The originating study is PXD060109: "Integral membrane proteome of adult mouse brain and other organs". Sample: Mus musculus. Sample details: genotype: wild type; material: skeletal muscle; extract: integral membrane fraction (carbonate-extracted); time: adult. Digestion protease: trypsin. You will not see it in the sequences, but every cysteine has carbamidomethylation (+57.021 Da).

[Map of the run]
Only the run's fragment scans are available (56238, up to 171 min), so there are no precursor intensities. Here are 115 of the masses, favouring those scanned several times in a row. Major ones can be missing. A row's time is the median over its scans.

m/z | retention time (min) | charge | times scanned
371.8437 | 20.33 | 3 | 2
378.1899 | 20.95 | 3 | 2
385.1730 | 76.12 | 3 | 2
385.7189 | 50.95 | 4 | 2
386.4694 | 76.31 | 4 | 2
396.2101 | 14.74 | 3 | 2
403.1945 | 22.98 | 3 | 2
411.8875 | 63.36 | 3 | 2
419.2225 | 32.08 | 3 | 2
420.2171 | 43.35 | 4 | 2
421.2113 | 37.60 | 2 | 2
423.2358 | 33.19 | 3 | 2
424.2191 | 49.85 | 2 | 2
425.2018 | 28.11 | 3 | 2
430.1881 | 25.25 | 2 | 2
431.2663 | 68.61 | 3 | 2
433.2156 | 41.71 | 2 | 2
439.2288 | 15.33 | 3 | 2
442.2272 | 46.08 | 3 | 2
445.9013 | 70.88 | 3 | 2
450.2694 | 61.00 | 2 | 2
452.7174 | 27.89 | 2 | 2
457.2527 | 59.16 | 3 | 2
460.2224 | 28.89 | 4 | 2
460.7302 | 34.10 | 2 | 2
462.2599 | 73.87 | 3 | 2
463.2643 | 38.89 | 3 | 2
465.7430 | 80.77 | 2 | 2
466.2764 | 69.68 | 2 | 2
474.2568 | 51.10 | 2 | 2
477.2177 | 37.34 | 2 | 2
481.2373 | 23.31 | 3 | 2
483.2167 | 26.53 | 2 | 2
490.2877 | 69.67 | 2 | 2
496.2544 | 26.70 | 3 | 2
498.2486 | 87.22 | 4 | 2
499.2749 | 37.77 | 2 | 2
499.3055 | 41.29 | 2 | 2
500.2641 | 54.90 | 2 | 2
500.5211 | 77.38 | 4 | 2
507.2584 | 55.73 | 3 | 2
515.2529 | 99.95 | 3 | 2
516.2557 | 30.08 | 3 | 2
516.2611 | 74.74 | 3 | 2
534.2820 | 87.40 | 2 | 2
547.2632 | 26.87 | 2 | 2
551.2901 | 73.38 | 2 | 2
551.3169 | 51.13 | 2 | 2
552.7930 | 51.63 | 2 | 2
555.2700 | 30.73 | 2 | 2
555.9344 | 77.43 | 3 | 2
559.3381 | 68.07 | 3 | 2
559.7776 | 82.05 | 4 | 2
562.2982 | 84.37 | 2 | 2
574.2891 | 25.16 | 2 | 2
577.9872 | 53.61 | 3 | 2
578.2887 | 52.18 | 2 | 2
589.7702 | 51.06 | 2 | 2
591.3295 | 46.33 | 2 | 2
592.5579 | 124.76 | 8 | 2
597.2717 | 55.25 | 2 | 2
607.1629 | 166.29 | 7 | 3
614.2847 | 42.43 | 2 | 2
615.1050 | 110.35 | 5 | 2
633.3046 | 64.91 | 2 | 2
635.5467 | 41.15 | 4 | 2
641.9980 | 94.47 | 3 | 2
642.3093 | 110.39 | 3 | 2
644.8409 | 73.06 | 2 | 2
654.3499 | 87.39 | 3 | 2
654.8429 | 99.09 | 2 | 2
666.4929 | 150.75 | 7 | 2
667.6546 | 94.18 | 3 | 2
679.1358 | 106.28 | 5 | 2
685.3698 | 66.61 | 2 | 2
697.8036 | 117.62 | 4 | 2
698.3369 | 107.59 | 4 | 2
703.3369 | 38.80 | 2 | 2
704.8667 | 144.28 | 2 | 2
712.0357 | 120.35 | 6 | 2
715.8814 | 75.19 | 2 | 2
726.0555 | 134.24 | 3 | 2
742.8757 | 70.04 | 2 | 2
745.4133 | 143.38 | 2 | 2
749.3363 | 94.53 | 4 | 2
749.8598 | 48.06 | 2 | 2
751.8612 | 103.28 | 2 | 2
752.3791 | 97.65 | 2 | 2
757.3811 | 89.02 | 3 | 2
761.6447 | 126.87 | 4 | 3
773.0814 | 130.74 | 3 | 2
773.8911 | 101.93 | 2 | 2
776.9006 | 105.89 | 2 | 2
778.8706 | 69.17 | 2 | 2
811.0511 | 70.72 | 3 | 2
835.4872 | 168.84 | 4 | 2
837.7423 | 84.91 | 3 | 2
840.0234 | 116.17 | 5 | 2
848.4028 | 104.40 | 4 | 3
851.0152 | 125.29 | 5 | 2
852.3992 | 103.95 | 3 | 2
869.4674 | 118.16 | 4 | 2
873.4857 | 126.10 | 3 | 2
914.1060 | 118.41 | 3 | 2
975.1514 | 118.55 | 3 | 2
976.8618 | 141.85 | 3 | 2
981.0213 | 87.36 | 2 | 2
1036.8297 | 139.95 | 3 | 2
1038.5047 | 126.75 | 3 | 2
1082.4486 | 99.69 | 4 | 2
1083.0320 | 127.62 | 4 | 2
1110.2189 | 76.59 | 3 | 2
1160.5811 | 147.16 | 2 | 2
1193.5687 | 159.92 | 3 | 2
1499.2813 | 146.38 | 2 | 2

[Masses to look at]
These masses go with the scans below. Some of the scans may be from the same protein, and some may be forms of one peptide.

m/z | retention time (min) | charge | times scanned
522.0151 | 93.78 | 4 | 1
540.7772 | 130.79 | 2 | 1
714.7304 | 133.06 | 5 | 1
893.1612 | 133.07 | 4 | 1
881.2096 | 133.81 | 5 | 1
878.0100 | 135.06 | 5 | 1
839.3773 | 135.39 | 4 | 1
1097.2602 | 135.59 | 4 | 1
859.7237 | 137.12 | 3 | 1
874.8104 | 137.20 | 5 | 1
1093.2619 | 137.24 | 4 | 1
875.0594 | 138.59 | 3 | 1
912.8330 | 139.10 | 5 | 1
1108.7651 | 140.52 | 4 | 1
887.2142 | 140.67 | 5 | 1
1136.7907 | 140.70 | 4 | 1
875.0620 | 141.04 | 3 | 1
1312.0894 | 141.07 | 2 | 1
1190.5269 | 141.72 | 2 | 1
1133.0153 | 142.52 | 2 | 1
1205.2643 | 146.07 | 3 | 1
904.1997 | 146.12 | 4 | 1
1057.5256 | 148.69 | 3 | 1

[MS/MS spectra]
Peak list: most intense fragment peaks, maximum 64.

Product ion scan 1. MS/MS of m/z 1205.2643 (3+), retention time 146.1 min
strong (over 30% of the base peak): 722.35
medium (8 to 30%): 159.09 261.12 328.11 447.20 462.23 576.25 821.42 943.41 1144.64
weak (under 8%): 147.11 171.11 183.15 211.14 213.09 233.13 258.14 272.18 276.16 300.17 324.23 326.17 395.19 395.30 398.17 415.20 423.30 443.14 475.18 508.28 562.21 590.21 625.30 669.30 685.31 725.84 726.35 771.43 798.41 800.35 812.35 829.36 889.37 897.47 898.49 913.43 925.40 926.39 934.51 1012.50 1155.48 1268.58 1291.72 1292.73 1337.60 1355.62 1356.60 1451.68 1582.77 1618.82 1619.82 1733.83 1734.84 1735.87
Possible identities:
1. AVAQDNTENPDLSIIWIDPDDFPLLVPYWEK, probability 0.99
From: Calsequestrin-1 (Casq1, O09165)
Ions assigned: 722.35 -> y5, 159.09 -> imm W, 821.42 -> y6, 462.23 -> y3, 1144.64 -> y9, 328.11 -> internal-DPD, 943.41 -> b9, 576.25 -> internal-PYWE, 261.12 -> internal-PY, 1619.82 -> y13 M+1, 211.14 -> internal-PL, 324.23 -> internal-PLL, 1337.60 -> b13-H2O, 213.09 -> internal-PD, 1618.82 -> y13, 475.18 -> internal-PDDF, 300.17 -> internal-IW, 272.18 -> internal-IW-CO, 926.39 -> b9-NH3, 1734.84 -> y14 M+1, 415.20 -> internal-WID, 423.30 -> internal-PLLV, 443.14 -> internal-DPDD, 934.51 -> y7, 183.15 -> internal-PL-CO, 625.30 -> y4, 1155.48 -> b11, 276.16 -> y2, 1733.83 -> y14, 171.11 -> b2, 829.36 -> b8, 233.13 -> internal-PY-CO, 147.11 -> y1, 812.35 -> b8-NH3, 1268.58 -> b12, 326.17 -> internal-PDL, 1291.72 -> y10, 1451.68 -> b14-NH3, 258.14 -> y2-H2O, 1355.62 -> b13, 925.40 -> b9-H2O

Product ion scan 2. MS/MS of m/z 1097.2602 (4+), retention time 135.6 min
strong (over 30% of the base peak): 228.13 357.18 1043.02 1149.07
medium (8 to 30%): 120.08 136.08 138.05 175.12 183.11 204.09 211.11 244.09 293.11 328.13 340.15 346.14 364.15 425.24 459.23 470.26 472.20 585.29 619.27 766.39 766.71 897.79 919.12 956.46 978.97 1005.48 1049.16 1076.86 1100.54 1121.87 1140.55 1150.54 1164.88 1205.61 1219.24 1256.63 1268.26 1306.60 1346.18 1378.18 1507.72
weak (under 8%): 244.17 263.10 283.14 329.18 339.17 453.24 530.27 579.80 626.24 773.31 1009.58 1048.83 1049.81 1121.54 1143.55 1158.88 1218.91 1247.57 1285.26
Possible identities:
1. LNEIDFYEAFMEEPM[Oxidation]TIPDKPNSEEEIVSFVEEHRR, probability 0.80
2. LNEIDFYEAFM[Oxidation]EEPMTIPDKPNSEEEIVSFVEEHRR, probability 0.10
The fragments leave the site open.
From: Calsequestrin-1 (Casq1, O09165)
Ions assigned for the first candidate: 1149.07 -> y19++, 357.18 -> b3, 228.13 -> b2, 1043.02 -> y17++, 1378.18 -> y23++, 919.12 -> y23+++, 978.97 -> y16++, 244.09 -> internal-NE, 1219.24 -> y30+++ M+1, 340.15 -> b3-NH3, 1121.87 -> y28+++ M+1, 120.08 -> imm F, 1049.16 -> y26+++ M+1, 1346.18 -> y23-CH4SO++, 175.12 -> y1, 211.11 -> b2-NH3, 136.08 -> imm Y, 459.23 -> internal-PM[Oxidation]TI, 472.20 -> internal-NEID, 585.29 -> b5, 766.39 -> y19+++, 293.11 -> internal-YE, 364.15 -> internal-YEA, 1140.55 -> y19-NH3++, 1100.54 -> y18++, 346.14 -> internal-PM[Oxidation]T, 328.13 -> internal-PM[Oxidation]T-H2O, 1205.61 -> y20++, 470.26 -> b4, 1121.54 -> y28+++, 530.27 -> y8++, 263.10 -> internal-DF, 453.24 -> b4-NH3, 579.80 -> y9++, 329.18 -> a3, 1048.83 -> y26+++, 339.17 -> b3-H2O, 1218.91 -> y30+++

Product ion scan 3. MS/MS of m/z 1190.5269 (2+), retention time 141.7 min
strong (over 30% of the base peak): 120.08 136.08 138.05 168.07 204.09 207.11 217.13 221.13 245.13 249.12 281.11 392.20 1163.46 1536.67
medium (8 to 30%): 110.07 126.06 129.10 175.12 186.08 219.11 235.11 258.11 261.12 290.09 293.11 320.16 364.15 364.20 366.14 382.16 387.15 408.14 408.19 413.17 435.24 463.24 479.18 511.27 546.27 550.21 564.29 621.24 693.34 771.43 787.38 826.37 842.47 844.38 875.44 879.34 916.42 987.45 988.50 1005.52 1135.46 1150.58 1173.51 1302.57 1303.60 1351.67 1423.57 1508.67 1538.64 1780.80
Possible identities:
1. AYEDAAEEFHPYIPFFATFD, probability 0.99
From: Calsequestrin-1 (Casq1, O09165)
Ions assigned: 120.08 -> imm F, 1536.67 -> b13, 392.20 -> internal-PFF, 281.11 -> y2, 1163.46 -> b10, 207.11 -> a2, 136.08 -> imm Y, 463.24 -> internal-PFFA, 235.11 -> b2, 1423.57 -> b12, 844.38 -> y7, 1508.67 -> a13, 479.18 -> b4, 382.16 -> y3, 110.07 -> imm H, 550.21 -> b5, 320.16 -> internal-FAT, 364.15 -> b3, 1780.80 -> b15, 621.24 -> b6, 387.15 -> internal-EDAA, 408.14 -> internal-YED, 826.37 -> y7-H2O, 258.11 -> internal-DAA, 879.34 -> b8, 511.27 -> internal-HPYI

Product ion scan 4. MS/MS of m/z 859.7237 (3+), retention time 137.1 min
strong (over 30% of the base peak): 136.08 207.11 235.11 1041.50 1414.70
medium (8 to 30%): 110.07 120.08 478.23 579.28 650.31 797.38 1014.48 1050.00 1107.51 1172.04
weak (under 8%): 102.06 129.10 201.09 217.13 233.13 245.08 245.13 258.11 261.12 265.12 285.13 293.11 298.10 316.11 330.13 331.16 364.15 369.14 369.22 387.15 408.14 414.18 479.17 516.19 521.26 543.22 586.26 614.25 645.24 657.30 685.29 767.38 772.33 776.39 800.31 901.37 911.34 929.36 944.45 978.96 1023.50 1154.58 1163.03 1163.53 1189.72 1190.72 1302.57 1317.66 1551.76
Compared with scan 3, the neutral mass is about 197.11 Da heavier. The peaks in common include that scan's b2, b3 and b4. Shifted by that mass: that scan's y2 to 478.23 (y4 here), y3 to 579.28 (y5 here), y7 to 1041.50 (y9 here).
Possible identities:
1. AYEDAAEEFHPYIPFFATFD[Dehydrated]SK, probability 0.65
2. AYEDAAEEFHPYIPFFATFDS[Dehydrated]K, probability 0.20
The fragments leave the site open.
From: Calsequestrin-1 (Casq1, O09165)
Ions assigned for the first candidate: 207.11 -> a2, 136.08 -> imm Y, 1041.50 -> y9, 1414.70 -> y12, 235.11 -> b2, 110.07 -> imm H, 579.28 -> y5, 1107.51 -> y19++, 1172.04 -> y20++, 650.31 -> y6, 478.23 -> y4, 797.38 -> y7, 1014.48 -> y17++, 1050.00 -> y18++, 120.08 -> imm F, 1163.53 -> y20-H2O++ M+1, 293.11 -> internal-YE, 1154.58 -> y10, 261.12 -> internal-PY, 265.12 -> internal-YE-CO, 285.13 -> internal-FH, 129.10 -> y1-H2O, 767.38 -> y13-H2O++, 978.96 -> y16++, 364.15 -> b3, 1163.03 -> y20-H2O++, 316.11 -> internal-EDA, 479.17 -> b4, 414.18 -> internal-EFH, 776.39 -> y13++, 408.14 -> internal-YED, 387.15 -> internal-EDAA, 1317.66 -> y11, 245.13 -> internal-PF, 298.10 -> internal-EDA-H2O, 331.16 -> y3, 944.45 -> y8, 258.11 -> internal-DAA, 521.26 -> y9++, 1551.76 -> y13, 233.13 -> internal-PY-CO, 201.09 -> internal-AE, 245.08 -> internal-ED, 102.06 -> imm E, 1023.50 -> y9-H2O, 543.22 -> internal-EEFH, 217.13 -> internal-PF-CO, 330.13 -> internal-AEE

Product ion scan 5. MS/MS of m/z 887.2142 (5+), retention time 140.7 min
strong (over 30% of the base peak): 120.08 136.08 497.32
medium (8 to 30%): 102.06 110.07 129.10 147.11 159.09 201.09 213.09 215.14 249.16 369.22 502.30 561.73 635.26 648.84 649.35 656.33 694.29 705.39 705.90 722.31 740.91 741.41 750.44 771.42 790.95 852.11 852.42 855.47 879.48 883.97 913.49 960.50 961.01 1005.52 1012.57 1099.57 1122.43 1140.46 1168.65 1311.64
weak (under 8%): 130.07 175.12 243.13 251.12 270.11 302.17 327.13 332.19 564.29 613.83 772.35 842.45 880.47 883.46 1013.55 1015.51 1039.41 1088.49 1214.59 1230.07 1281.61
Possible identities:
1. LKPESM[Oxidation]YETWEDDLDGIHIVAFAEEADPDGYEFLETLK, probability 0.60
From: Calsequestrin-1 (Casq1, O09165), if the peptide is right
Ions assigned: 120.08 -> imm F, 136.08 -> imm Y, 159.09 -> imm W, 129.10 -> y1-H2O, 656.33 -> y11++, 1311.64 -> y11, 102.06 -> imm E, 147.11 -> y1, 110.07 -> imm H, 1099.57 -> y9, 879.48 -> y7, 750.44 -> y6, 1230.07 -> b21++, 1214.59 -> y10, 1088.49 -> b18++, 270.11 -> internal-PDG

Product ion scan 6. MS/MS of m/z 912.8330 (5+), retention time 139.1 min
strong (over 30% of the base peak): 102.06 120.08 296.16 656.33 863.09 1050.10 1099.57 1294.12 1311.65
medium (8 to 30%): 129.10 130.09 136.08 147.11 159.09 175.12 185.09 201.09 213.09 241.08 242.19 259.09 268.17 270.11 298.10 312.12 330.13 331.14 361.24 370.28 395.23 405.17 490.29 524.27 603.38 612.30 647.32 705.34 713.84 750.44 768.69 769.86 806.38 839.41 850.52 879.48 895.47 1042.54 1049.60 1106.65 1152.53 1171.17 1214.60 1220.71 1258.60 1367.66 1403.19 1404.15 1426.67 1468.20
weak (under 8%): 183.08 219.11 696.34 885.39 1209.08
Possible identities:
1. KLKPESM[Oxidation]YETWEDDLDGIHIVAFAEEADPDGYEFLETLK, probability 0.99
From: Calsequestrin-1 (Casq1, O09165)
Ions assigned: 656.33 -> y11++, 1311.65 -> y11, 120.08 -> imm F, 102.06 -> imm E, 863.09 -> b22+++, 1294.12 -> b22++, 1099.57 -> y9, 213.09 -> internal-DP, 879.48 -> y7, 750.44 -> y6, 129.10 -> y1-H2O, 1214.60 -> y10, 136.08 -> imm Y, 159.09 -> imm W, 270.11 -> internal-PDG, 201.09 -> internal-AE, 839.41 -> b21+++, 490.29 -> y4, 1258.60 -> b21++, 147.11 -> y1, 361.24 -> y3, 1403.19 -> b24++, 1367.66 -> b23++, 768.69 -> b19+++, 647.32 -> y11-H2O++, 259.09 -> internal-EE, 1042.54 -> y8, 806.38 -> b20+++, 705.34 -> b11++, 330.13 -> internal-AEE, 185.09 -> internal-DP-CO, 713.84 -> y12++, 603.38 -> y5, 1152.53 -> b19++, 769.86 -> b12++, 241.08 -> internal-EE-H2O, 370.28 -> b3, 242.19 -> b2, 312.12 -> internal-AEE-H2O, 612.30 -> b10++, 1426.67 -> y12, 130.09 -> y1-NH3, 696.34 -> b11-H2O++, 1209.08 -> b20++, 219.11 -> internal-AF, 183.08 -> internal-AE-H2O

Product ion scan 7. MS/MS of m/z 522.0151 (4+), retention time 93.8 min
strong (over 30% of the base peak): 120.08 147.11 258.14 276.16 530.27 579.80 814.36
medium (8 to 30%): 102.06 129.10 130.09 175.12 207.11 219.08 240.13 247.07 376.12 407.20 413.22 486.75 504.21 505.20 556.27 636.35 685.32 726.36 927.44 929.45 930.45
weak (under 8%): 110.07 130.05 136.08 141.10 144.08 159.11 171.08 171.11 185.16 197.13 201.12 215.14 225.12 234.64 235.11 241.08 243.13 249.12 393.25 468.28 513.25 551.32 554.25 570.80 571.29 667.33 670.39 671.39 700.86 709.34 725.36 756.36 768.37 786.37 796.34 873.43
Possible identities:
1. KPNSEEEIVSFVEEHRR, probability 0.99
From: Calsequestrin-1 (Casq1, O09165)
Ions assigned: 530.27 -> y8++, 579.80 -> y9++, 814.36 -> b7, 120.08 -> imm F, 486.75 -> y7++, 927.44 -> b8, 102.06 -> imm E, 175.12 -> y1, 636.35 -> y10++, 685.32 -> b6, 930.45 -> y15++, 726.36 -> y5, 413.22 -> y6++, 207.11 -> internal-SF-CO, 556.27 -> b5, 709.34 -> y5-NH3, 571.29 -> y9-NH3++, 570.80 -> y9-H2O++, 235.11 -> internal-SF, 700.86 -> y11++, 796.34 -> b7-H2O, 215.14 -> internal-EI-CO, 234.64 -> y3++, 243.13 -> internal-EI, 468.28 -> y3, 110.07 -> imm H, 873.43 -> y14++, 225.12 -> internal-EI-H2O

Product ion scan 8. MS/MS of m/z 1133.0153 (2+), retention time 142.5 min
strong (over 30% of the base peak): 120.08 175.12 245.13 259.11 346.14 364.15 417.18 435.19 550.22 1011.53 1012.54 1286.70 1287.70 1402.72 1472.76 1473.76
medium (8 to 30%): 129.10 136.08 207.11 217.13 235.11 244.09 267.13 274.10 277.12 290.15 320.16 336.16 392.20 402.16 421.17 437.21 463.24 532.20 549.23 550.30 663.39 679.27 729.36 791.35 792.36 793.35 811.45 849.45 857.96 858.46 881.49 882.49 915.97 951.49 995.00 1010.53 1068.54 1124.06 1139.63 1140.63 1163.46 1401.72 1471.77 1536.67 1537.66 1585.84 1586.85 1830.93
Against scan 3, this peptide measures about 115.02 Da lighter. Shared peaks include scan 3's b2, b3, b5, b10 and b13. Moved by the same mass: scan 3's y3 to 267.13 (y2 here), y7 to 729.36 (y6 here).
Possible identities:
1. AYEDAAEEFHPYIPFFATF, probability 0.75
From: Calsequestrin-1 (Casq1, O09165), if the peptide is right
Ions assigned: 120.08 -> imm F, 346.14 -> b3-H2O, 364.15 -> b3, 550.22 -> b5, 392.20 -> internal-PFF, 267.13 -> y2, 207.11 -> a2, 136.08 -> imm Y, 1537.66 -> b13 M+1, 1536.67 -> b13, 235.11 -> b2, 1163.46 -> b10, 463.24 -> internal-PFFA, 320.16 -> y3-H2O, 729.36 -> y6, 336.16 -> a3, 532.20 -> b5-H2O

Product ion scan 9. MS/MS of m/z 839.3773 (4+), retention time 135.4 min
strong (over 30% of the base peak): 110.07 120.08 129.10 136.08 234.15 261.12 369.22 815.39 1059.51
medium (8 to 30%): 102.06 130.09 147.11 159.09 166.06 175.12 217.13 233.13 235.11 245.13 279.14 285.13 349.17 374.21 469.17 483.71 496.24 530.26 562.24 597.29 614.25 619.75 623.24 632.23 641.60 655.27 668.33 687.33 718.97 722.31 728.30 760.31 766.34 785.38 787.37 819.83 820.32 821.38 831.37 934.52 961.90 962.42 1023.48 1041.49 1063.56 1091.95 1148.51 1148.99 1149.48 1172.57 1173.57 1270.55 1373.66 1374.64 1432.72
Possible identities:
1. DSEHYKAYEDAAEEFHPYIPFFATFDSK, probability 0.99
From: Calsequestrin-1 (Casq1, O09165)
Ions assigned: 1059.51 -> y9, 120.08 -> imm F, 110.07 -> imm H, 129.10 -> y1-H2O, 136.08 -> imm Y, 234.15 -> y2, 261.12 -> internal-PY, 815.39 -> y7, 1148.51 -> b19++, 1432.72 -> y12, 597.29 -> y5, 668.33 -> y6, 147.11 -> y1, 785.38 -> y13++, 961.90 -> b16++, 632.23 -> b5, 530.26 -> y9++, 619.75 -> b10++, 233.13 -> internal-PY-CO, 819.83 -> b14++, 102.06 -> imm E, 245.13 -> internal-PF, 349.17 -> y3, 469.17 -> b4, 217.13 -> internal-PF-CO, 728.30 -> b18+++, 496.24 -> y4, 374.21 -> internal-PYI, 1091.95 -> b18++, 562.24 -> b9++, 1023.48 -> y17++, 130.09 -> y1-NH3, 655.27 -> b11++, 1270.55 -> b21++, 235.11 -> internal-AY, 641.60 -> b16+++, 831.37 -> b7, 285.13 -> internal-FH

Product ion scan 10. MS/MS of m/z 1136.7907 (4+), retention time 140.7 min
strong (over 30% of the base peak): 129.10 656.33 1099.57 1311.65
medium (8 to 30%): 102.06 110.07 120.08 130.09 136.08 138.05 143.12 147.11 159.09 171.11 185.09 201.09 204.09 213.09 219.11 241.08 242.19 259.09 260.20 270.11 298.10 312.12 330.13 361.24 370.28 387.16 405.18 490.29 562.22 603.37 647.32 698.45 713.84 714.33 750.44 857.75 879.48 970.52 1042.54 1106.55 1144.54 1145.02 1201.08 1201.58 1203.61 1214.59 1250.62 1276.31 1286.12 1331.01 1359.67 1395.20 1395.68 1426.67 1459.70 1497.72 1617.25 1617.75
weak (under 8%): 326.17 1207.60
Relative to scan 6, this peptide measures about 15.99 Da lighter. The peaks in common include that scan's y7, y8, y9, y10, y11, y11++, y12 and y12++. Shifted by that mass, divided by the ion's charge: that scan's b19++ to 1144.54, b20++ to 1201.08, b21++ to 1250.62, b22++ to 1286.12, b22+++ to 857.75.
Possible identities:
1. KLKPESMYETWEDDLDGIHIVAFAEEADPDGYEFLETLK, probability 0.99
From: Calsequestrin-1 (Casq1, O09165)
Ions assigned: 1311.65 -> y11, 656.33 -> y11++, 129.10 -> y1-H2O, 1099.57 -> y9, 120.08 -> imm F, 1617.75 -> b28++ M+1, 879.48 -> y7, 213.09 -> internal-DP, 750.44 -> y6, 1426.67 -> y12, 1214.59 -> y10, 1286.12 -> b22++, 361.24 -> y3, 147.11 -> y1, 102.06 -> imm E, 490.29 -> y4, 201.09 -> internal-AE, 136.08 -> imm Y, 1201.58 -> b20++ M+1, 330.13 -> internal-AEE, 1250.62 -> b21++, 603.37 -> y5, 1144.54 -> b19++, 1459.70 -> b25++, 143.12 -> internal-GI-CO, 159.09 -> imm W, 259.09 -> internal-EE, 1359.67 -> b23++, 270.11 -> internal-PDG, 185.09 -> internal-DP-CO, 171.11 -> internal-GI, 241.08 -> internal-EE-H2O, 260.20 -> y2, 1497.72 -> y13, 857.75 -> b22+++, 1042.54 -> y8, 1617.25 -> b28++, 647.32 -> y11-H2O++, 1201.08 -> b20++, 1106.55 -> b9, 713.84 -> y12++, 130.09 -> y1-NH3, 242.19 -> b2, 370.28 -> b3, 219.11 -> internal-AF, 110.07 -> imm H, 562.22 -> internal-PDGYE, 312.12 -> internal-AEE-H2O, 1207.60 -> b10

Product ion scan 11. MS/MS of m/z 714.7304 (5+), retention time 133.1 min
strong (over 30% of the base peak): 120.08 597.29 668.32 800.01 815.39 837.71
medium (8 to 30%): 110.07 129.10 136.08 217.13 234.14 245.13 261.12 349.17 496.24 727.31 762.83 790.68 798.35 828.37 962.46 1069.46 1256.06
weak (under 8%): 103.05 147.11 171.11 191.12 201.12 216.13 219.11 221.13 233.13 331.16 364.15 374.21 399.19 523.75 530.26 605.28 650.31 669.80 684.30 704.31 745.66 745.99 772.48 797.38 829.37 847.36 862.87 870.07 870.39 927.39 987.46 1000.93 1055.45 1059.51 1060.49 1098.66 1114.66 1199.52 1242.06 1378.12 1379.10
Compared with scan 9, this peptide measures about 215.14 Da heavier. The peaks in common include scan 9's y2, y3, y4, y5, y6, y7, y9 and y9++. Shifted by that mass, divided by the ion's charge: scan 9's b4 to 684.30 (b6 here), b5 to 847.36 (b7 here), b9++ to 669.80 (b11++ here), b10++ to 727.31 (b12++ here), b11++ to 762.83 (b13++ here).
Possible identities:
1. SKDSEHYKAYEDAAEEFHPYIPFFATFDSK, probability 0.99
From: Calsequestrin-1 (Casq1, O09165)
Ions assigned: 120.08 -> imm F, 668.32 -> y6, 837.71 -> b21+++, 800.01 -> b20+++, 815.39 -> y7, 597.29 -> y5, 234.14 -> y2, 129.10 -> y1-H2O, 1256.06 -> b21++, 1069.46 -> b18++, 496.24 -> y4, 217.13 -> internal-PF-CO, 110.07 -> imm H, 762.83 -> b13++, 349.17 -> y3, 136.08 -> imm Y, 261.12 -> internal-PY, 798.35 -> b14++, 727.31 -> b12++, 245.13 -> internal-PF, 962.46 -> y8, 1059.51 -> y9, 650.31 -> y6-H2O, 216.13 -> b2, 1000.93 -> b17++, 797.38 -> y7-H2O, 745.99 -> b19+++ M+1, 927.39 -> b16++, 1199.52 -> b20++, 669.80 -> b11++, 605.28 -> b10++, 530.26 -> y9++, 147.11 -> y1, 233.13 -> internal-PY-CO, 862.87 -> b15++, 374.21 -> internal-PYI, 191.12 -> internal-FA-CO, 1378.12 -> b23++, 847.36 -> b7, 364.15 -> internal-AYE, 745.66 -> b19+++, 684.30 -> b6, 331.16 -> b3, 399.19 -> y7-H2O++, 219.11 -> internal-FA, 523.75 -> b9++

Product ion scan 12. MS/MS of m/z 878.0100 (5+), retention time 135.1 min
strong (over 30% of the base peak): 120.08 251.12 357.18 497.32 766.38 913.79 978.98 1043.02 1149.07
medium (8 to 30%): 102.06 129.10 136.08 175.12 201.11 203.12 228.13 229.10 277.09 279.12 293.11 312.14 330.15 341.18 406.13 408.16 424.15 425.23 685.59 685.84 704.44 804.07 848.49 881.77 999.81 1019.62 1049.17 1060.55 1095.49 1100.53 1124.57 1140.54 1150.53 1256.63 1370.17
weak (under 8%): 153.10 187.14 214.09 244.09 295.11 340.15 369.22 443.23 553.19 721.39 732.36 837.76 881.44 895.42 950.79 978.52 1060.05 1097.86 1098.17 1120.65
Possible identities:
1. LNEIDFYEAFM[Oxidation]EEPMTIPDKPNSEEEIVSFVEEHRR, probability 0.80
2. LNEIDFYEAFMEEPM[Oxidation]TIPDKPNSEEEIVSFVEEHRR, probability 0.05
The fragments leave the site open.
From: Calsequestrin-1 (Casq1, O09165)
Ions assigned for the first candidate: 1149.07 -> y19++, 913.79 -> y23+++, 766.38 -> y19+++, 978.98 -> y16++, 120.08 -> imm F, 1043.02 -> y17++, 357.18 -> b3, 330.15 -> internal-PMT, 228.13 -> b2, 406.13 -> internal-M[Oxidation]EE, 312.14 -> internal-PMT-H2O, 341.18 -> internal-PDK, 136.08 -> imm Y, 277.09 -> internal-M[Oxidation]E, 999.81 -> y25+++, 1370.17 -> y23++, 804.07 -> y20+++, 201.11 -> internal-PM-CO, 1095.49 -> b9, 229.10 -> internal-PM, 175.12 -> y1, 293.11 -> internal-YE, 1100.53 -> y18++, 1140.54 -> y19-NH3++, 102.06 -> imm E, 424.15 -> internal-FM[Oxidation]E, 895.42 -> b7, 732.36 -> b6, 553.19 -> internal-FM[Oxidation]EE, 837.76 -> y21+++, 340.15 -> b3-NH3, 244.09 -> internal-NE, 295.11 -> internal-FM[Oxidation], 881.44 -> y22+++, 443.23 -> internal-PMTI, 1097.86 -> y27+++

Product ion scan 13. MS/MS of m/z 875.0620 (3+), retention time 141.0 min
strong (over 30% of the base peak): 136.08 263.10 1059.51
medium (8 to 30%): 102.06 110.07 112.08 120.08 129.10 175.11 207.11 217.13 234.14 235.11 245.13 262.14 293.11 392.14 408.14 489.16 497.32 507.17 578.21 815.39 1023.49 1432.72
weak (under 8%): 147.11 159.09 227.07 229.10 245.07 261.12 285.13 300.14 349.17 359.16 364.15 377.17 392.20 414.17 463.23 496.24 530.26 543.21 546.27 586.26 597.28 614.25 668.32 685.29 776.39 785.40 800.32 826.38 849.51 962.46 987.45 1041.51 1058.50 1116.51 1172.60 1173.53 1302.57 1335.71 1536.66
Relative to scan 9, this peptide measures about 731.32 Da lighter. Recurring here: scan 9's y4, y5, y6, y7, y9, y9++, y12 and y17++.
Possible identities:
1. [Formyl]-AYEDAAEEFHPYIPFFATFDSK, probability 0.85
From: Calsequestrin-1 (Casq1, O09165)
Ions assigned: 136.08 -> imm Y, 1059.51 -> y9, 263.10 -> b2, 1432.72 -> y12, 120.08 -> imm F, 110.07 -> imm H, 507.17 -> b4, 235.11 -> a2, 234.14 -> y2, 392.14 -> b3, 489.16 -> b4-H2O, 102.06 -> imm E, 578.21 -> b5, 293.11 -> internal-YE, 217.13 -> internal-PF-CO, 1023.49 -> y17++, 408.14 -> internal-YED, 129.10 -> y1-H2O, 245.13 -> internal-PF, 815.39 -> y7, 597.28 -> y5, 668.32 -> y6, 1116.51 -> y19++, 392.20 -> internal-PFF, 496.24 -> y4, 349.17 -> y3, 364.15 -> a3, 285.13 -> internal-FH, 147.11 -> y1, 261.12 -> internal-PY, 1172.60 -> y10, 463.23 -> internal-PFFA, 776.39 -> y13-H2O++, 414.17 -> internal-EFH, 962.46 -> y8, 530.26 -> y9++, 1041.51 -> y9-H2O

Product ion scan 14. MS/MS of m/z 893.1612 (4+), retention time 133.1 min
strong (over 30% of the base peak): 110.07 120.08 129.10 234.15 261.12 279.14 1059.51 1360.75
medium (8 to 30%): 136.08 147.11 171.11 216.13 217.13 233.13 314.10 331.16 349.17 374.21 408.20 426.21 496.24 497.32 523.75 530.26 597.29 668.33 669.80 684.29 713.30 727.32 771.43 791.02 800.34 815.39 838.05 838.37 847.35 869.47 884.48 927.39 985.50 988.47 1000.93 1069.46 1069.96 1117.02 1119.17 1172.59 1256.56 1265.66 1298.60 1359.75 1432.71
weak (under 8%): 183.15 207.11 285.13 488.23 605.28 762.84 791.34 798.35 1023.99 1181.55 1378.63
Same neutral mass as scan 11, in a different charge state and at about the same time. Shared peaks include that scan's y2, y3, y4, y5, y6, y7, y9 and y9++.
Possible identities:
1. SKDSEHYKAYEDAAEEFHPYIPFFATFDSK, probability 0.99
From: Calsequestrin-1 (Casq1, O09165)
Ions assigned: 129.10 -> y1-H2O, 1059.51 -> y9, 110.07 -> imm H, 120.08 -> imm F, 261.12 -> internal-PY, 234.15 -> y2, 136.08 -> imm Y, 1432.71 -> y12, 216.13 -> b2, 1069.96 -> b18++ M+1, 147.11 -> y1, 233.13 -> internal-PY-CO, 668.33 -> y6, 597.29 -> y5, 815.39 -> y7, 927.39 -> b16++, 1069.46 -> b18++, 1000.93 -> b17++, 1172.59 -> y10, 727.32 -> b12++, 684.29 -> b6, 669.80 -> b11++, 374.21 -> internal-PYI, 349.17 -> y3, 847.35 -> b7, 523.75 -> b9++, 331.16 -> b3, 713.30 -> b18+++, 496.24 -> y4, 408.20 -> y7++, 530.26 -> y9++, 285.13 -> internal-FH, 798.35 -> b14++, 762.84 -> b13++, 488.23 -> b8++, 605.28 -> b10++

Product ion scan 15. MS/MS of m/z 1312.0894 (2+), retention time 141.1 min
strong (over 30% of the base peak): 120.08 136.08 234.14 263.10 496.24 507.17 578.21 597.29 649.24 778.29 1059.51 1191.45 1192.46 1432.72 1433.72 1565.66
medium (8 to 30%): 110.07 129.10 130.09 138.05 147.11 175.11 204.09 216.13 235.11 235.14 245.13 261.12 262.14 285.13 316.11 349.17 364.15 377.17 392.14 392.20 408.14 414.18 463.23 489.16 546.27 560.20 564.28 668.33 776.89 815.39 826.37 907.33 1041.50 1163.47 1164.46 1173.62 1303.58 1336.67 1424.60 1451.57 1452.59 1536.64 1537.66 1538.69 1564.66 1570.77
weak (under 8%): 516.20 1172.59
Same neutral mass as scan 13, in a different charge state and at about the same time. The peaks in common include scan 13's y3, y4, y5, y6, y7, y9, y10 and y12.
Possible identities:
1. [Formyl]-AYEDAAEEFHPYIPFFATFDSK, probability 0.90
From: Calsequestrin-1 (Casq1, O09165)
Ions assigned: 578.21 -> b5, 1059.51 -> y9, 234.14 -> y2, 507.17 -> b4, 649.24 -> b6, 1432.72 -> y12, 597.29 -> y5, 136.08 -> imm Y, 778.29 -> b7, 263.10 -> b2, 1192.46 -> b10 M+1, 1191.45 -> b10, 120.08 -> imm F, 496.24 -> y4, 668.33 -> y6, 129.10 -> y1-H2O, 349.17 -> y3, 392.14 -> b3, 110.07 -> imm H, 392.20 -> internal-PFF, 1564.66 -> b13, 1164.46 -> a10 M+1, 815.39 -> y7, 245.13 -> internal-PF, 147.11 -> y1, 463.23 -> internal-PFFA, 1163.47 -> a10, 1452.59 -> b12 M+1, 216.13 -> y2-H2O, 489.16 -> b4-H2O, 130.09 -> y1-NH3, 907.33 -> b8, 1451.57 -> b12, 364.15 -> a3, 1041.50 -> y9-H2O, 408.14 -> internal-YED, 261.12 -> internal-PY, 285.13 -> internal-FH, 414.18 -> internal-EFH, 235.11 -> a2, 564.28 -> internal-PFFAT, 560.20 -> b5-H2O, 1303.58 -> prec-NH3++, 316.11 -> internal-EDA, 1172.59 -> y10

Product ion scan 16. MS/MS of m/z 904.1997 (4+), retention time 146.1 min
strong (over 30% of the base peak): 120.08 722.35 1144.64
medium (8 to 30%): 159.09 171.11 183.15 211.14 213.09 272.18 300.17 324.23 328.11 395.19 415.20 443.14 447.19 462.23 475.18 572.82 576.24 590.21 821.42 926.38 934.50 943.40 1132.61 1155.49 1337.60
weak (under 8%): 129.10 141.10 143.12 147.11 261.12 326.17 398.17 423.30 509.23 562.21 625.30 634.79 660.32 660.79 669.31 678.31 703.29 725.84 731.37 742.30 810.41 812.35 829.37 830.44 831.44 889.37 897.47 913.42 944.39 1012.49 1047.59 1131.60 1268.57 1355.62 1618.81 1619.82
The same neutral mass as scan 1, in a different charge state and at about the same time. Shared peaks include scan 1's y1, y3, y4, y5, y6, y7, y9 and y13.
Possible identities:
1. AVAQDNTENPDLSIIWIDPDDFPLLVPYWEK, probability 0.99
From: Calsequestrin-1 (Casq1, O09165)
Ions assigned: 722.35 -> y5, 1144.64 -> y9, 120.08 -> imm F, 159.09 -> imm W, 821.42 -> y6, 328.11 -> internal-DPD, 213.09 -> internal-PD, 300.17 -> internal-IW, 934.50 -> y7, 272.18 -> internal-IW-CO, 443.14 -> internal-DPDD, 462.23 -> y3, 1337.60 -> b13-H2O, 211.14 -> internal-PL, 324.23 -> internal-PLL, 183.15 -> internal-PL-CO, 475.18 -> internal-PDDF, 572.82 -> y9++, 171.11 -> b2, 576.24 -> internal-PYWE, 926.38 -> b9-NH3, 1155.49 -> b11, 415.20 -> internal-WID, 1047.59 -> y8, 261.12 -> internal-PY, 143.12 -> a2, 829.37 -> b8, 1619.82 -> y13 M+1, 1618.81 -> y13, 326.17 -> internal-PDL, 129.10 -> y1-H2O, 423.30 -> internal-PLLV, 147.11 -> y1, 812.35 -> b8-NH3, 625.30 -> y4, 1268.57 -> b12

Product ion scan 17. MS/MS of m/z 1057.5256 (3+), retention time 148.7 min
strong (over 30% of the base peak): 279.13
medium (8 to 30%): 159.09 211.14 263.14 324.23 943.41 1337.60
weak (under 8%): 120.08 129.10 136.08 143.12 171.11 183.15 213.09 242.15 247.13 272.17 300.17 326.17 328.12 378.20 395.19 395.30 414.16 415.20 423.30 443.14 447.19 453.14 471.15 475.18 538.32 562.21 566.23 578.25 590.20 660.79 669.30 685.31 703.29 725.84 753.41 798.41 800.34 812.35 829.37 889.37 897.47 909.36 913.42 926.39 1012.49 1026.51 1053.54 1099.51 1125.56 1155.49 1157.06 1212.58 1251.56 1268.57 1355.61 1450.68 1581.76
Against scan 16, the neutral mass is about 443.21 Da lighter. The peaks in common include scan 16's b2, b8, b11 and b12. Shifted by that mass: scan 16's y5 to 279.13 (y2 here), y6 to 378.20 (y3 here).
Possible identities:
1. AVAQDNTENPDLSIIWIDPDDFPLLVPY, probability 0.90
From: Calsequestrin-1 (Casq1, O09165)
Ions assigned: 279.13 -> y2, 159.09 -> imm W, 324.23 -> internal-PLL, 943.41 -> b9, 211.14 -> internal-PL, 1337.60 -> b13-H2O, 120.08 -> imm F, 328.12 -> internal-DPD, 423.30 -> internal-PLLV, 475.18 -> internal-PDDF, 443.14 -> internal-DPDD, 183.15 -> internal-PL-CO, 300.17 -> internal-IW, 213.09 -> internal-PD, 926.39 -> b9-NH3, 378.20 -> y3, 1155.49 -> b11, 272.17 -> internal-IW-CO, 1268.57 -> b12, 415.20 -> internal-WID, 685.31 -> internal-PDDFPL, 1450.68 -> b14-H2O, 171.11 -> b2, 1355.61 -> b13, 136.08 -> imm Y, 242.15 -> b3, 1581.76 -> b15, 829.37 -> b8, 326.17 -> internal-PDL, 143.12 -> a2

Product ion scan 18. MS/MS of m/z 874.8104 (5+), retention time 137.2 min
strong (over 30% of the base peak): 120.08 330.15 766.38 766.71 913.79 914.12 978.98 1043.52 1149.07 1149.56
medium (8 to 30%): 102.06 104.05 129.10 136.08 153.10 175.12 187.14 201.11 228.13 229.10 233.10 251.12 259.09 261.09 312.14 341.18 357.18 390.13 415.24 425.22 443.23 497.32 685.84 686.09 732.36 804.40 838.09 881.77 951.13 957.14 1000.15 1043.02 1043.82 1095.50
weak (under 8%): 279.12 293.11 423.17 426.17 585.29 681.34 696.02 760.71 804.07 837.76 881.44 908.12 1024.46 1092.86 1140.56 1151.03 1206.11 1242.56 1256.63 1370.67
Possible identities:
1. LNEIDFYEAFMEEPMTIPDKPNSEEEIVSFVEEHRR, probability 0.90
From: Calsequestrin-1 (Casq1, O09165)
Ions assigned: 1149.56 -> y19++ M+1, 914.12 -> y23+++ M+1, 120.08 -> imm F, 766.71 -> y19+++ M+1, 1149.07 -> y19++, 913.79 -> y23+++, 766.38 -> y19+++, 1043.52 -> y17++ M+1, 330.15 -> internal-PMT, 978.98 -> y16++, 312.14 -> internal-PMT-H2O, 1043.02 -> y17++, 357.18 -> b3, 136.08 -> imm Y, 104.05 -> imm M, 102.06 -> imm E, 838.09 -> y21+++ M+1, 804.40 -> y20+++ M+1, 228.13 -> b2, 341.18 -> internal-PDK, 390.13 -> internal-MEE, 1095.50 -> b9, 175.12 -> y1, 443.23 -> internal-PMTI, 732.36 -> b6, 804.07 -> y20+++, 1024.46 -> b8, 837.76 -> y21+++, 1242.56 -> b10, 881.44 -> y22+++, 1140.56 -> y19-NH3++, 585.29 -> b5

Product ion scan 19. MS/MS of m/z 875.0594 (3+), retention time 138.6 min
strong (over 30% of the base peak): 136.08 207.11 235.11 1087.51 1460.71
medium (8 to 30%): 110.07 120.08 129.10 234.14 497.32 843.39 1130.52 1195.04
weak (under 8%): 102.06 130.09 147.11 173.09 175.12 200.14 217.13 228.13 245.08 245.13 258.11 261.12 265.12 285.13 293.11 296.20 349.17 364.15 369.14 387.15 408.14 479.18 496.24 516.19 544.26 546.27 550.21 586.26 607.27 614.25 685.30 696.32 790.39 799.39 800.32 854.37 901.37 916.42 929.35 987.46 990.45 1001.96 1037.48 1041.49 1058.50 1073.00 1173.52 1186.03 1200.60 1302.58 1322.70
The same precursor as scan 13, but 2 min earlier. A modification may sit on another residue here, which would move the fragments between the two sites. Shared peaks include scan 13's y1, y2, y3 and y4.
Possible identities:
1. AYEDAAEEFHPYIPFFAT[Formyl]FDSK, probability 0.90
From: Calsequestrin-1 (Casq1, O09165)
Ions assigned: 207.11 -> a2, 136.08 -> imm Y, 235.11 -> b2, 1087.51 -> y9, 1460.71 -> y12, 120.08 -> imm F, 234.14 -> y2, 110.07 -> imm H, 1130.52 -> y19++, 1195.04 -> y20++, 129.10 -> y1-H2O, 843.39 -> y7, 696.32 -> y6, 1037.48 -> y17++, 1073.00 -> y18++, 147.11 -> y1, 607.27 -> y5-H2O, 293.11 -> internal-YE, 261.12 -> internal-PY, 265.12 -> internal-YE-CO, 387.15 -> internal-EDAA, 285.13 -> internal-FH, 1200.60 -> y10, 408.14 -> internal-YED, 217.13 -> internal-PF-CO, 102.06 -> imm E, 990.45 -> y8, 479.18 -> b4, 496.24 -> y4, 364.15 -> b3, 245.13 -> internal-PF, 544.26 -> y9++, 349.17 -> y3, 245.08 -> internal-ED, 799.39 -> y13++, 258.11 -> internal-DAA, 1186.03 -> y20-H2O++, 1001.96 -> y16++, 130.09 -> y1-NH3, 550.21 -> b5, 790.39 -> y13-H2O++

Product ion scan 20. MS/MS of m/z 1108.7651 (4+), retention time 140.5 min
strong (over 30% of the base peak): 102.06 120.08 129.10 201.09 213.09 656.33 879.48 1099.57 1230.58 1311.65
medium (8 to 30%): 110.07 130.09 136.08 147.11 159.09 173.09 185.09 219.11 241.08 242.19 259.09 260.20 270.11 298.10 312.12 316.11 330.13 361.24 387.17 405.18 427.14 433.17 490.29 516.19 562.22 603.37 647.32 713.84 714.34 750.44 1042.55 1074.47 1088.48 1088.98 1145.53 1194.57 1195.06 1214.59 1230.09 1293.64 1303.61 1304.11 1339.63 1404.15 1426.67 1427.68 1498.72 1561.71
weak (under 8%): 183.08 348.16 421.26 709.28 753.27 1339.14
Compared with scan 6, the neutral mass is about 128.10 Da lighter. Shared peaks include scan 6's y7, y8, y9, y10, y11, y11++, y12 and y12++. Moved by the same mass, divided by the ion's charge: that scan's b3 to 242.19 (b2 here), b19++ to 1088.48 (b18++ here), b21++ to 1194.57 (b20++ here), b22++ to 1230.09 (b21++ here), b23++ to 1303.61 (b22++ here).
Possible identities:
1. LKPESM[Oxidation]YETWEDDLDGIHIVAFAEEADPDGYEFLETLK, probability 0.90
From: Calsequestrin-1 (Casq1, O09165)
Ions assigned: 656.33 -> y11++, 1311.65 -> y11, 129.10 -> y1-H2O, 120.08 -> imm F, 1230.58 -> b21++ M+1, 213.09 -> internal-DP, 102.06 -> imm E, 1099.57 -> y9, 201.09 -> internal-AE, 879.48 -> y7, 750.44 -> y6, 361.24 -> y3, 490.29 -> y4, 270.11 -> internal-PDG, 1304.11 -> b22++ M+1, 147.11 -> y1, 1195.06 -> b20++ M+1, 1214.59 -> y10, 1339.63 -> b23++ M+1, 1427.68 -> y12 M+1, 259.09 -> internal-EE, 603.37 -> y5, 330.13 -> internal-AEE, 1426.67 -> y12, 1230.09 -> b21++, 185.09 -> internal-DP-CO, 1088.98 -> b18++ M+1, 242.19 -> b2, 298.10 -> internal-EAD-H2O, 241.08 -> internal-EE-H2O, 136.08 -> imm Y, 562.22 -> internal-PDGYE, 219.11 -> internal-AF, 110.07 -> imm H, 1194.57 -> b20++, 1042.55 -> y8, 159.09 -> imm W, 130.09 -> y1-NH3, 647.32 -> y11-H2O++, 1088.48 -> b18++, 260.20 -> y2, 316.11 -> internal-EAD, 312.12 -> internal-AEE-H2O, 173.09 -> internal-AE-CO, 1303.61 -> b22++, 714.34 -> y12++ M+1, 713.84 -> y12++, 433.17 -> internal-PDGY, 1293.64 -> y11-H2O, 709.28 -> internal-PDGYEF, 1339.14 -> b23++, 348.16 -> internal-FAE, 421.26 -> internal-GIHI, 183.08 -> internal-AE-H2O

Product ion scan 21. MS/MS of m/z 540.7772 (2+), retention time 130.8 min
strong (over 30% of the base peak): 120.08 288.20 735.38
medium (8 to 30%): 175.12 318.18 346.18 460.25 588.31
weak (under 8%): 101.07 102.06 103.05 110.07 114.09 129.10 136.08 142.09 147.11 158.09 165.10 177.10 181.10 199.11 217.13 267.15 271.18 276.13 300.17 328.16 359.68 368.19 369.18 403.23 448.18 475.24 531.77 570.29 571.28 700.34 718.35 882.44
Possible identities: no confident match

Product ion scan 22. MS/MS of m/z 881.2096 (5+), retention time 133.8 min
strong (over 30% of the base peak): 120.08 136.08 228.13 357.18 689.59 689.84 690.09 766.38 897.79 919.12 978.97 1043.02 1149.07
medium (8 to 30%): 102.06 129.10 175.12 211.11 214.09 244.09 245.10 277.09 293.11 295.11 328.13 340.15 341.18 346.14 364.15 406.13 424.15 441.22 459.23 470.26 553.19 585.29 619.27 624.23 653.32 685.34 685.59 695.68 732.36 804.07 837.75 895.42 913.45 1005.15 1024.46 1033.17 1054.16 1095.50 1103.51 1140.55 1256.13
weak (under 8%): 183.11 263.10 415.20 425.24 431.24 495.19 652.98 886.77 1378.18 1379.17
Relative to scan 18, this peptide measures about 32.00 Da heavier. Recurring here: that scan's b9, y1, y16++, y17++, y19++, y19+++, y20+++ and y21+++.
Possible identities:
1. LNEIDFYEAFM[Oxidation]EEPM[Oxidation]TIPDKPNSEEEIVSFVEEHRR, probability 0.99
From: Calsequestrin-1 (Casq1, O09165)
Ions assigned: 1149.07 -> y19++, 919.12 -> y23+++, 120.08 -> imm F, 766.38 -> y19+++, 978.97 -> y16++, 357.18 -> b3, 228.13 -> b2, 1043.02 -> y17++, 136.08 -> imm Y, 459.23 -> internal-PM[Oxidation]TI, 245.10 -> internal-PM[Oxidation], 346.14 -> internal-PM[Oxidation]T, 277.09 -> internal-M[Oxidation]E, 406.13 -> internal-M[Oxidation]EE, 175.12 -> y1, 341.18 -> internal-PDK, 244.09 -> internal-NE, 295.11 -> internal-FM[Oxidation], 293.11 -> internal-YE, 1005.15 -> y25+++, 102.06 -> imm E, 1095.50 -> b9, 340.15 -> b3-NH3, 732.36 -> b6, 328.13 -> internal-PM[Oxidation]T-H2O, 424.15 -> internal-FM[Oxidation]E, 695.68 -> y17+++, 211.11 -> b2-NH3, 1256.13 -> y21++, 1054.16 -> y26+++, 895.42 -> b7, 653.32 -> y16+++ M+1, 1140.55 -> y19-NH3++, 1024.46 -> b8, 585.29 -> b5, 364.15 -> internal-YEA, 837.75 -> y21+++, 553.19 -> internal-FM[Oxidation]EE, 804.07 -> y20+++, 470.26 -> b4, 886.77 -> y22+++, 495.19 -> internal-EAFM[Oxidation], 1378.18 -> y23++, 263.10 -> internal-DF, 652.98 -> y16+++

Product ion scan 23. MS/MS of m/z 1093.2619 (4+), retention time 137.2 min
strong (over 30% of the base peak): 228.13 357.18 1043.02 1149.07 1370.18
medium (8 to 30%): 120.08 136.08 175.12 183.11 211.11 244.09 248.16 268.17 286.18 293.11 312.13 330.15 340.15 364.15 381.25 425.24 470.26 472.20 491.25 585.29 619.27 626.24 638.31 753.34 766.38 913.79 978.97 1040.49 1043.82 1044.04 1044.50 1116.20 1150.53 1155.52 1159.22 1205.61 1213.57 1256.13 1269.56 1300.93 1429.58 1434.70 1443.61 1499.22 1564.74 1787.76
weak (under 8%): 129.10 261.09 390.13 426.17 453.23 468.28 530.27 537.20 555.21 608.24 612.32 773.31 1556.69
Same neutral mass as scan 18, at another charge and at about the same time. Recurring here: scan 18's b3, b5, y1, y16++, y17++, y19++, y19+++ and y23+++.
Possible identities:
1. LNEIDFYEAFMEEPMTIPDKPNSEEEIVSFVEEHRR, probability 0.99
From: Calsequestrin-1 (Casq1, O09165)
Ions assigned: 1149.07 -> y19++, 357.18 -> b3, 1370.18 -> y23++, 1043.02 -> y17++, 228.13 -> b2, 913.79 -> y23+++, 978.97 -> y16++, 244.09 -> internal-NE, 340.15 -> b3-NH3, 120.08 -> imm F, 211.11 -> b2-NH3, 175.12 -> y1, 364.15 -> internal-YEA, 1213.57 -> y30+++, 1499.22 -> y25++, 1256.13 -> y21++, 1205.61 -> y20++, 293.11 -> internal-YE, 136.08 -> imm Y, 1116.20 -> y28+++, 766.38 -> y19+++, 585.29 -> b5, 1434.70 -> y24++, 470.26 -> b4, 1159.22 -> y29+++, 1300.93 -> y32+++, 472.20 -> internal-NEID, 330.15 -> internal-PMT, 1564.74 -> y26++, 390.13 -> internal-MEE, 468.28 -> y3, 555.21 -> internal-DFYE, 453.23 -> b4-NH3, 261.09 -> internal-ME, 537.20 -> internal-FMEE, 426.17 -> internal-DFY, 530.27 -> y8++

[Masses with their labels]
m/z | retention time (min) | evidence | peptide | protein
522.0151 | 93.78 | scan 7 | KPNSEEEIVSFVEEHRR | Casq1
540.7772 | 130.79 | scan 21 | no label | -
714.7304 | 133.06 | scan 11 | SKDSEHYKAYEDAAEEFHPYIPFFATFDSK | Casq1
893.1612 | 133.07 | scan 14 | SKDSEHYKAYEDAAEEFHPYIPFFATFDSK | Casq1
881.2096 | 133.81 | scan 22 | LNEIDFYEAFM[Oxidation]EEPM[Oxidation]TIPDKPNSEEEIVSFVEEHRR | Casq1
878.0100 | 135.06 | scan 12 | LNEIDFYEAFM[Oxidation]EEPMTIPDKPNSEEEIVSFVEEHRR (site uncertain) | Casq1
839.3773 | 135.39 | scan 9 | DSEHYKAYEDAAEEFHPYIPFFATFDSK | Casq1
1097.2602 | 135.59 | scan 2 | LNEIDFYEAFMEEPM[Oxidation]TIPDKPNSEEEIVSFVEEHRR (site uncertain) | Casq1
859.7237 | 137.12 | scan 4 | AYEDAAEEFHPYIPFFATFD[Dehydrated]SK (site uncertain) | Casq1
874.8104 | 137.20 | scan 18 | LNEIDFYEAFMEEPMTIPDKPNSEEEIVSFVEEHRR | Casq1
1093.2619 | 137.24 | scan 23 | LNEIDFYEAFMEEPMTIPDKPNSEEEIVSFVEEHRR | Casq1
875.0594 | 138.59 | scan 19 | AYEDAAEEFHPYIPFFAT[Formyl]FDSK | Casq1
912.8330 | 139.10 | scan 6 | KLKPESM[Oxidation]YETWEDDLDGIHIVAFAEEADPDGYEFLETLK | Casq1
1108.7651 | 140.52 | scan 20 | LKPESM[Oxidation]YETWEDDLDGIHIVAFAEEADPDGYEFLETLK | Casq1
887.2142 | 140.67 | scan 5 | LKPESM[Oxidation]YETWEDDLDGIHIVAFAEEADPDGYEFLETLK (uncertain) | Casq1, if the peptide is right
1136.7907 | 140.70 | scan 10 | KLKPESMYETWEDDLDGIHIVAFAEEADPDGYEFLETLK | Casq1
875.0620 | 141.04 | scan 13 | [Formyl]-AYEDAAEEFHPYIPFFATFDSK | Casq1
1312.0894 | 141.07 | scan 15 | [Formyl]-AYEDAAEEFHPYIPFFATFDSK | Casq1
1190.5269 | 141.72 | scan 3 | AYEDAAEEFHPYIPFFATFD | Casq1
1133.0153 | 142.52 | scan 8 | AYEDAAEEFHPYIPFFATF (uncertain) | Casq1, if the peptide is right
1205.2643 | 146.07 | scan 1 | AVAQDNTENPDLSIIWIDPDDFPLLVPYWEK | Casq1
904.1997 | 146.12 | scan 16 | AVAQDNTENPDLSIIWIDPDDFPLLVPYWEK | Casq1
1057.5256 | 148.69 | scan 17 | AVAQDNTENPDLSIIWIDPDDFPLLVPY | Casq1

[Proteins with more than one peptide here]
- Scans 1, 2, 3, 4, 6, 7, 9, 10, 11, 12, 13, 14, 15, 16, 17, 18, 19, 20, 22 and 23: 10 peptides of Calsequestrin-1 (Casq1, O09165). These scans cover residues 188-217, 226-261 and 266-335 of its 405 residues. Scans 5 and 8 may belong here too.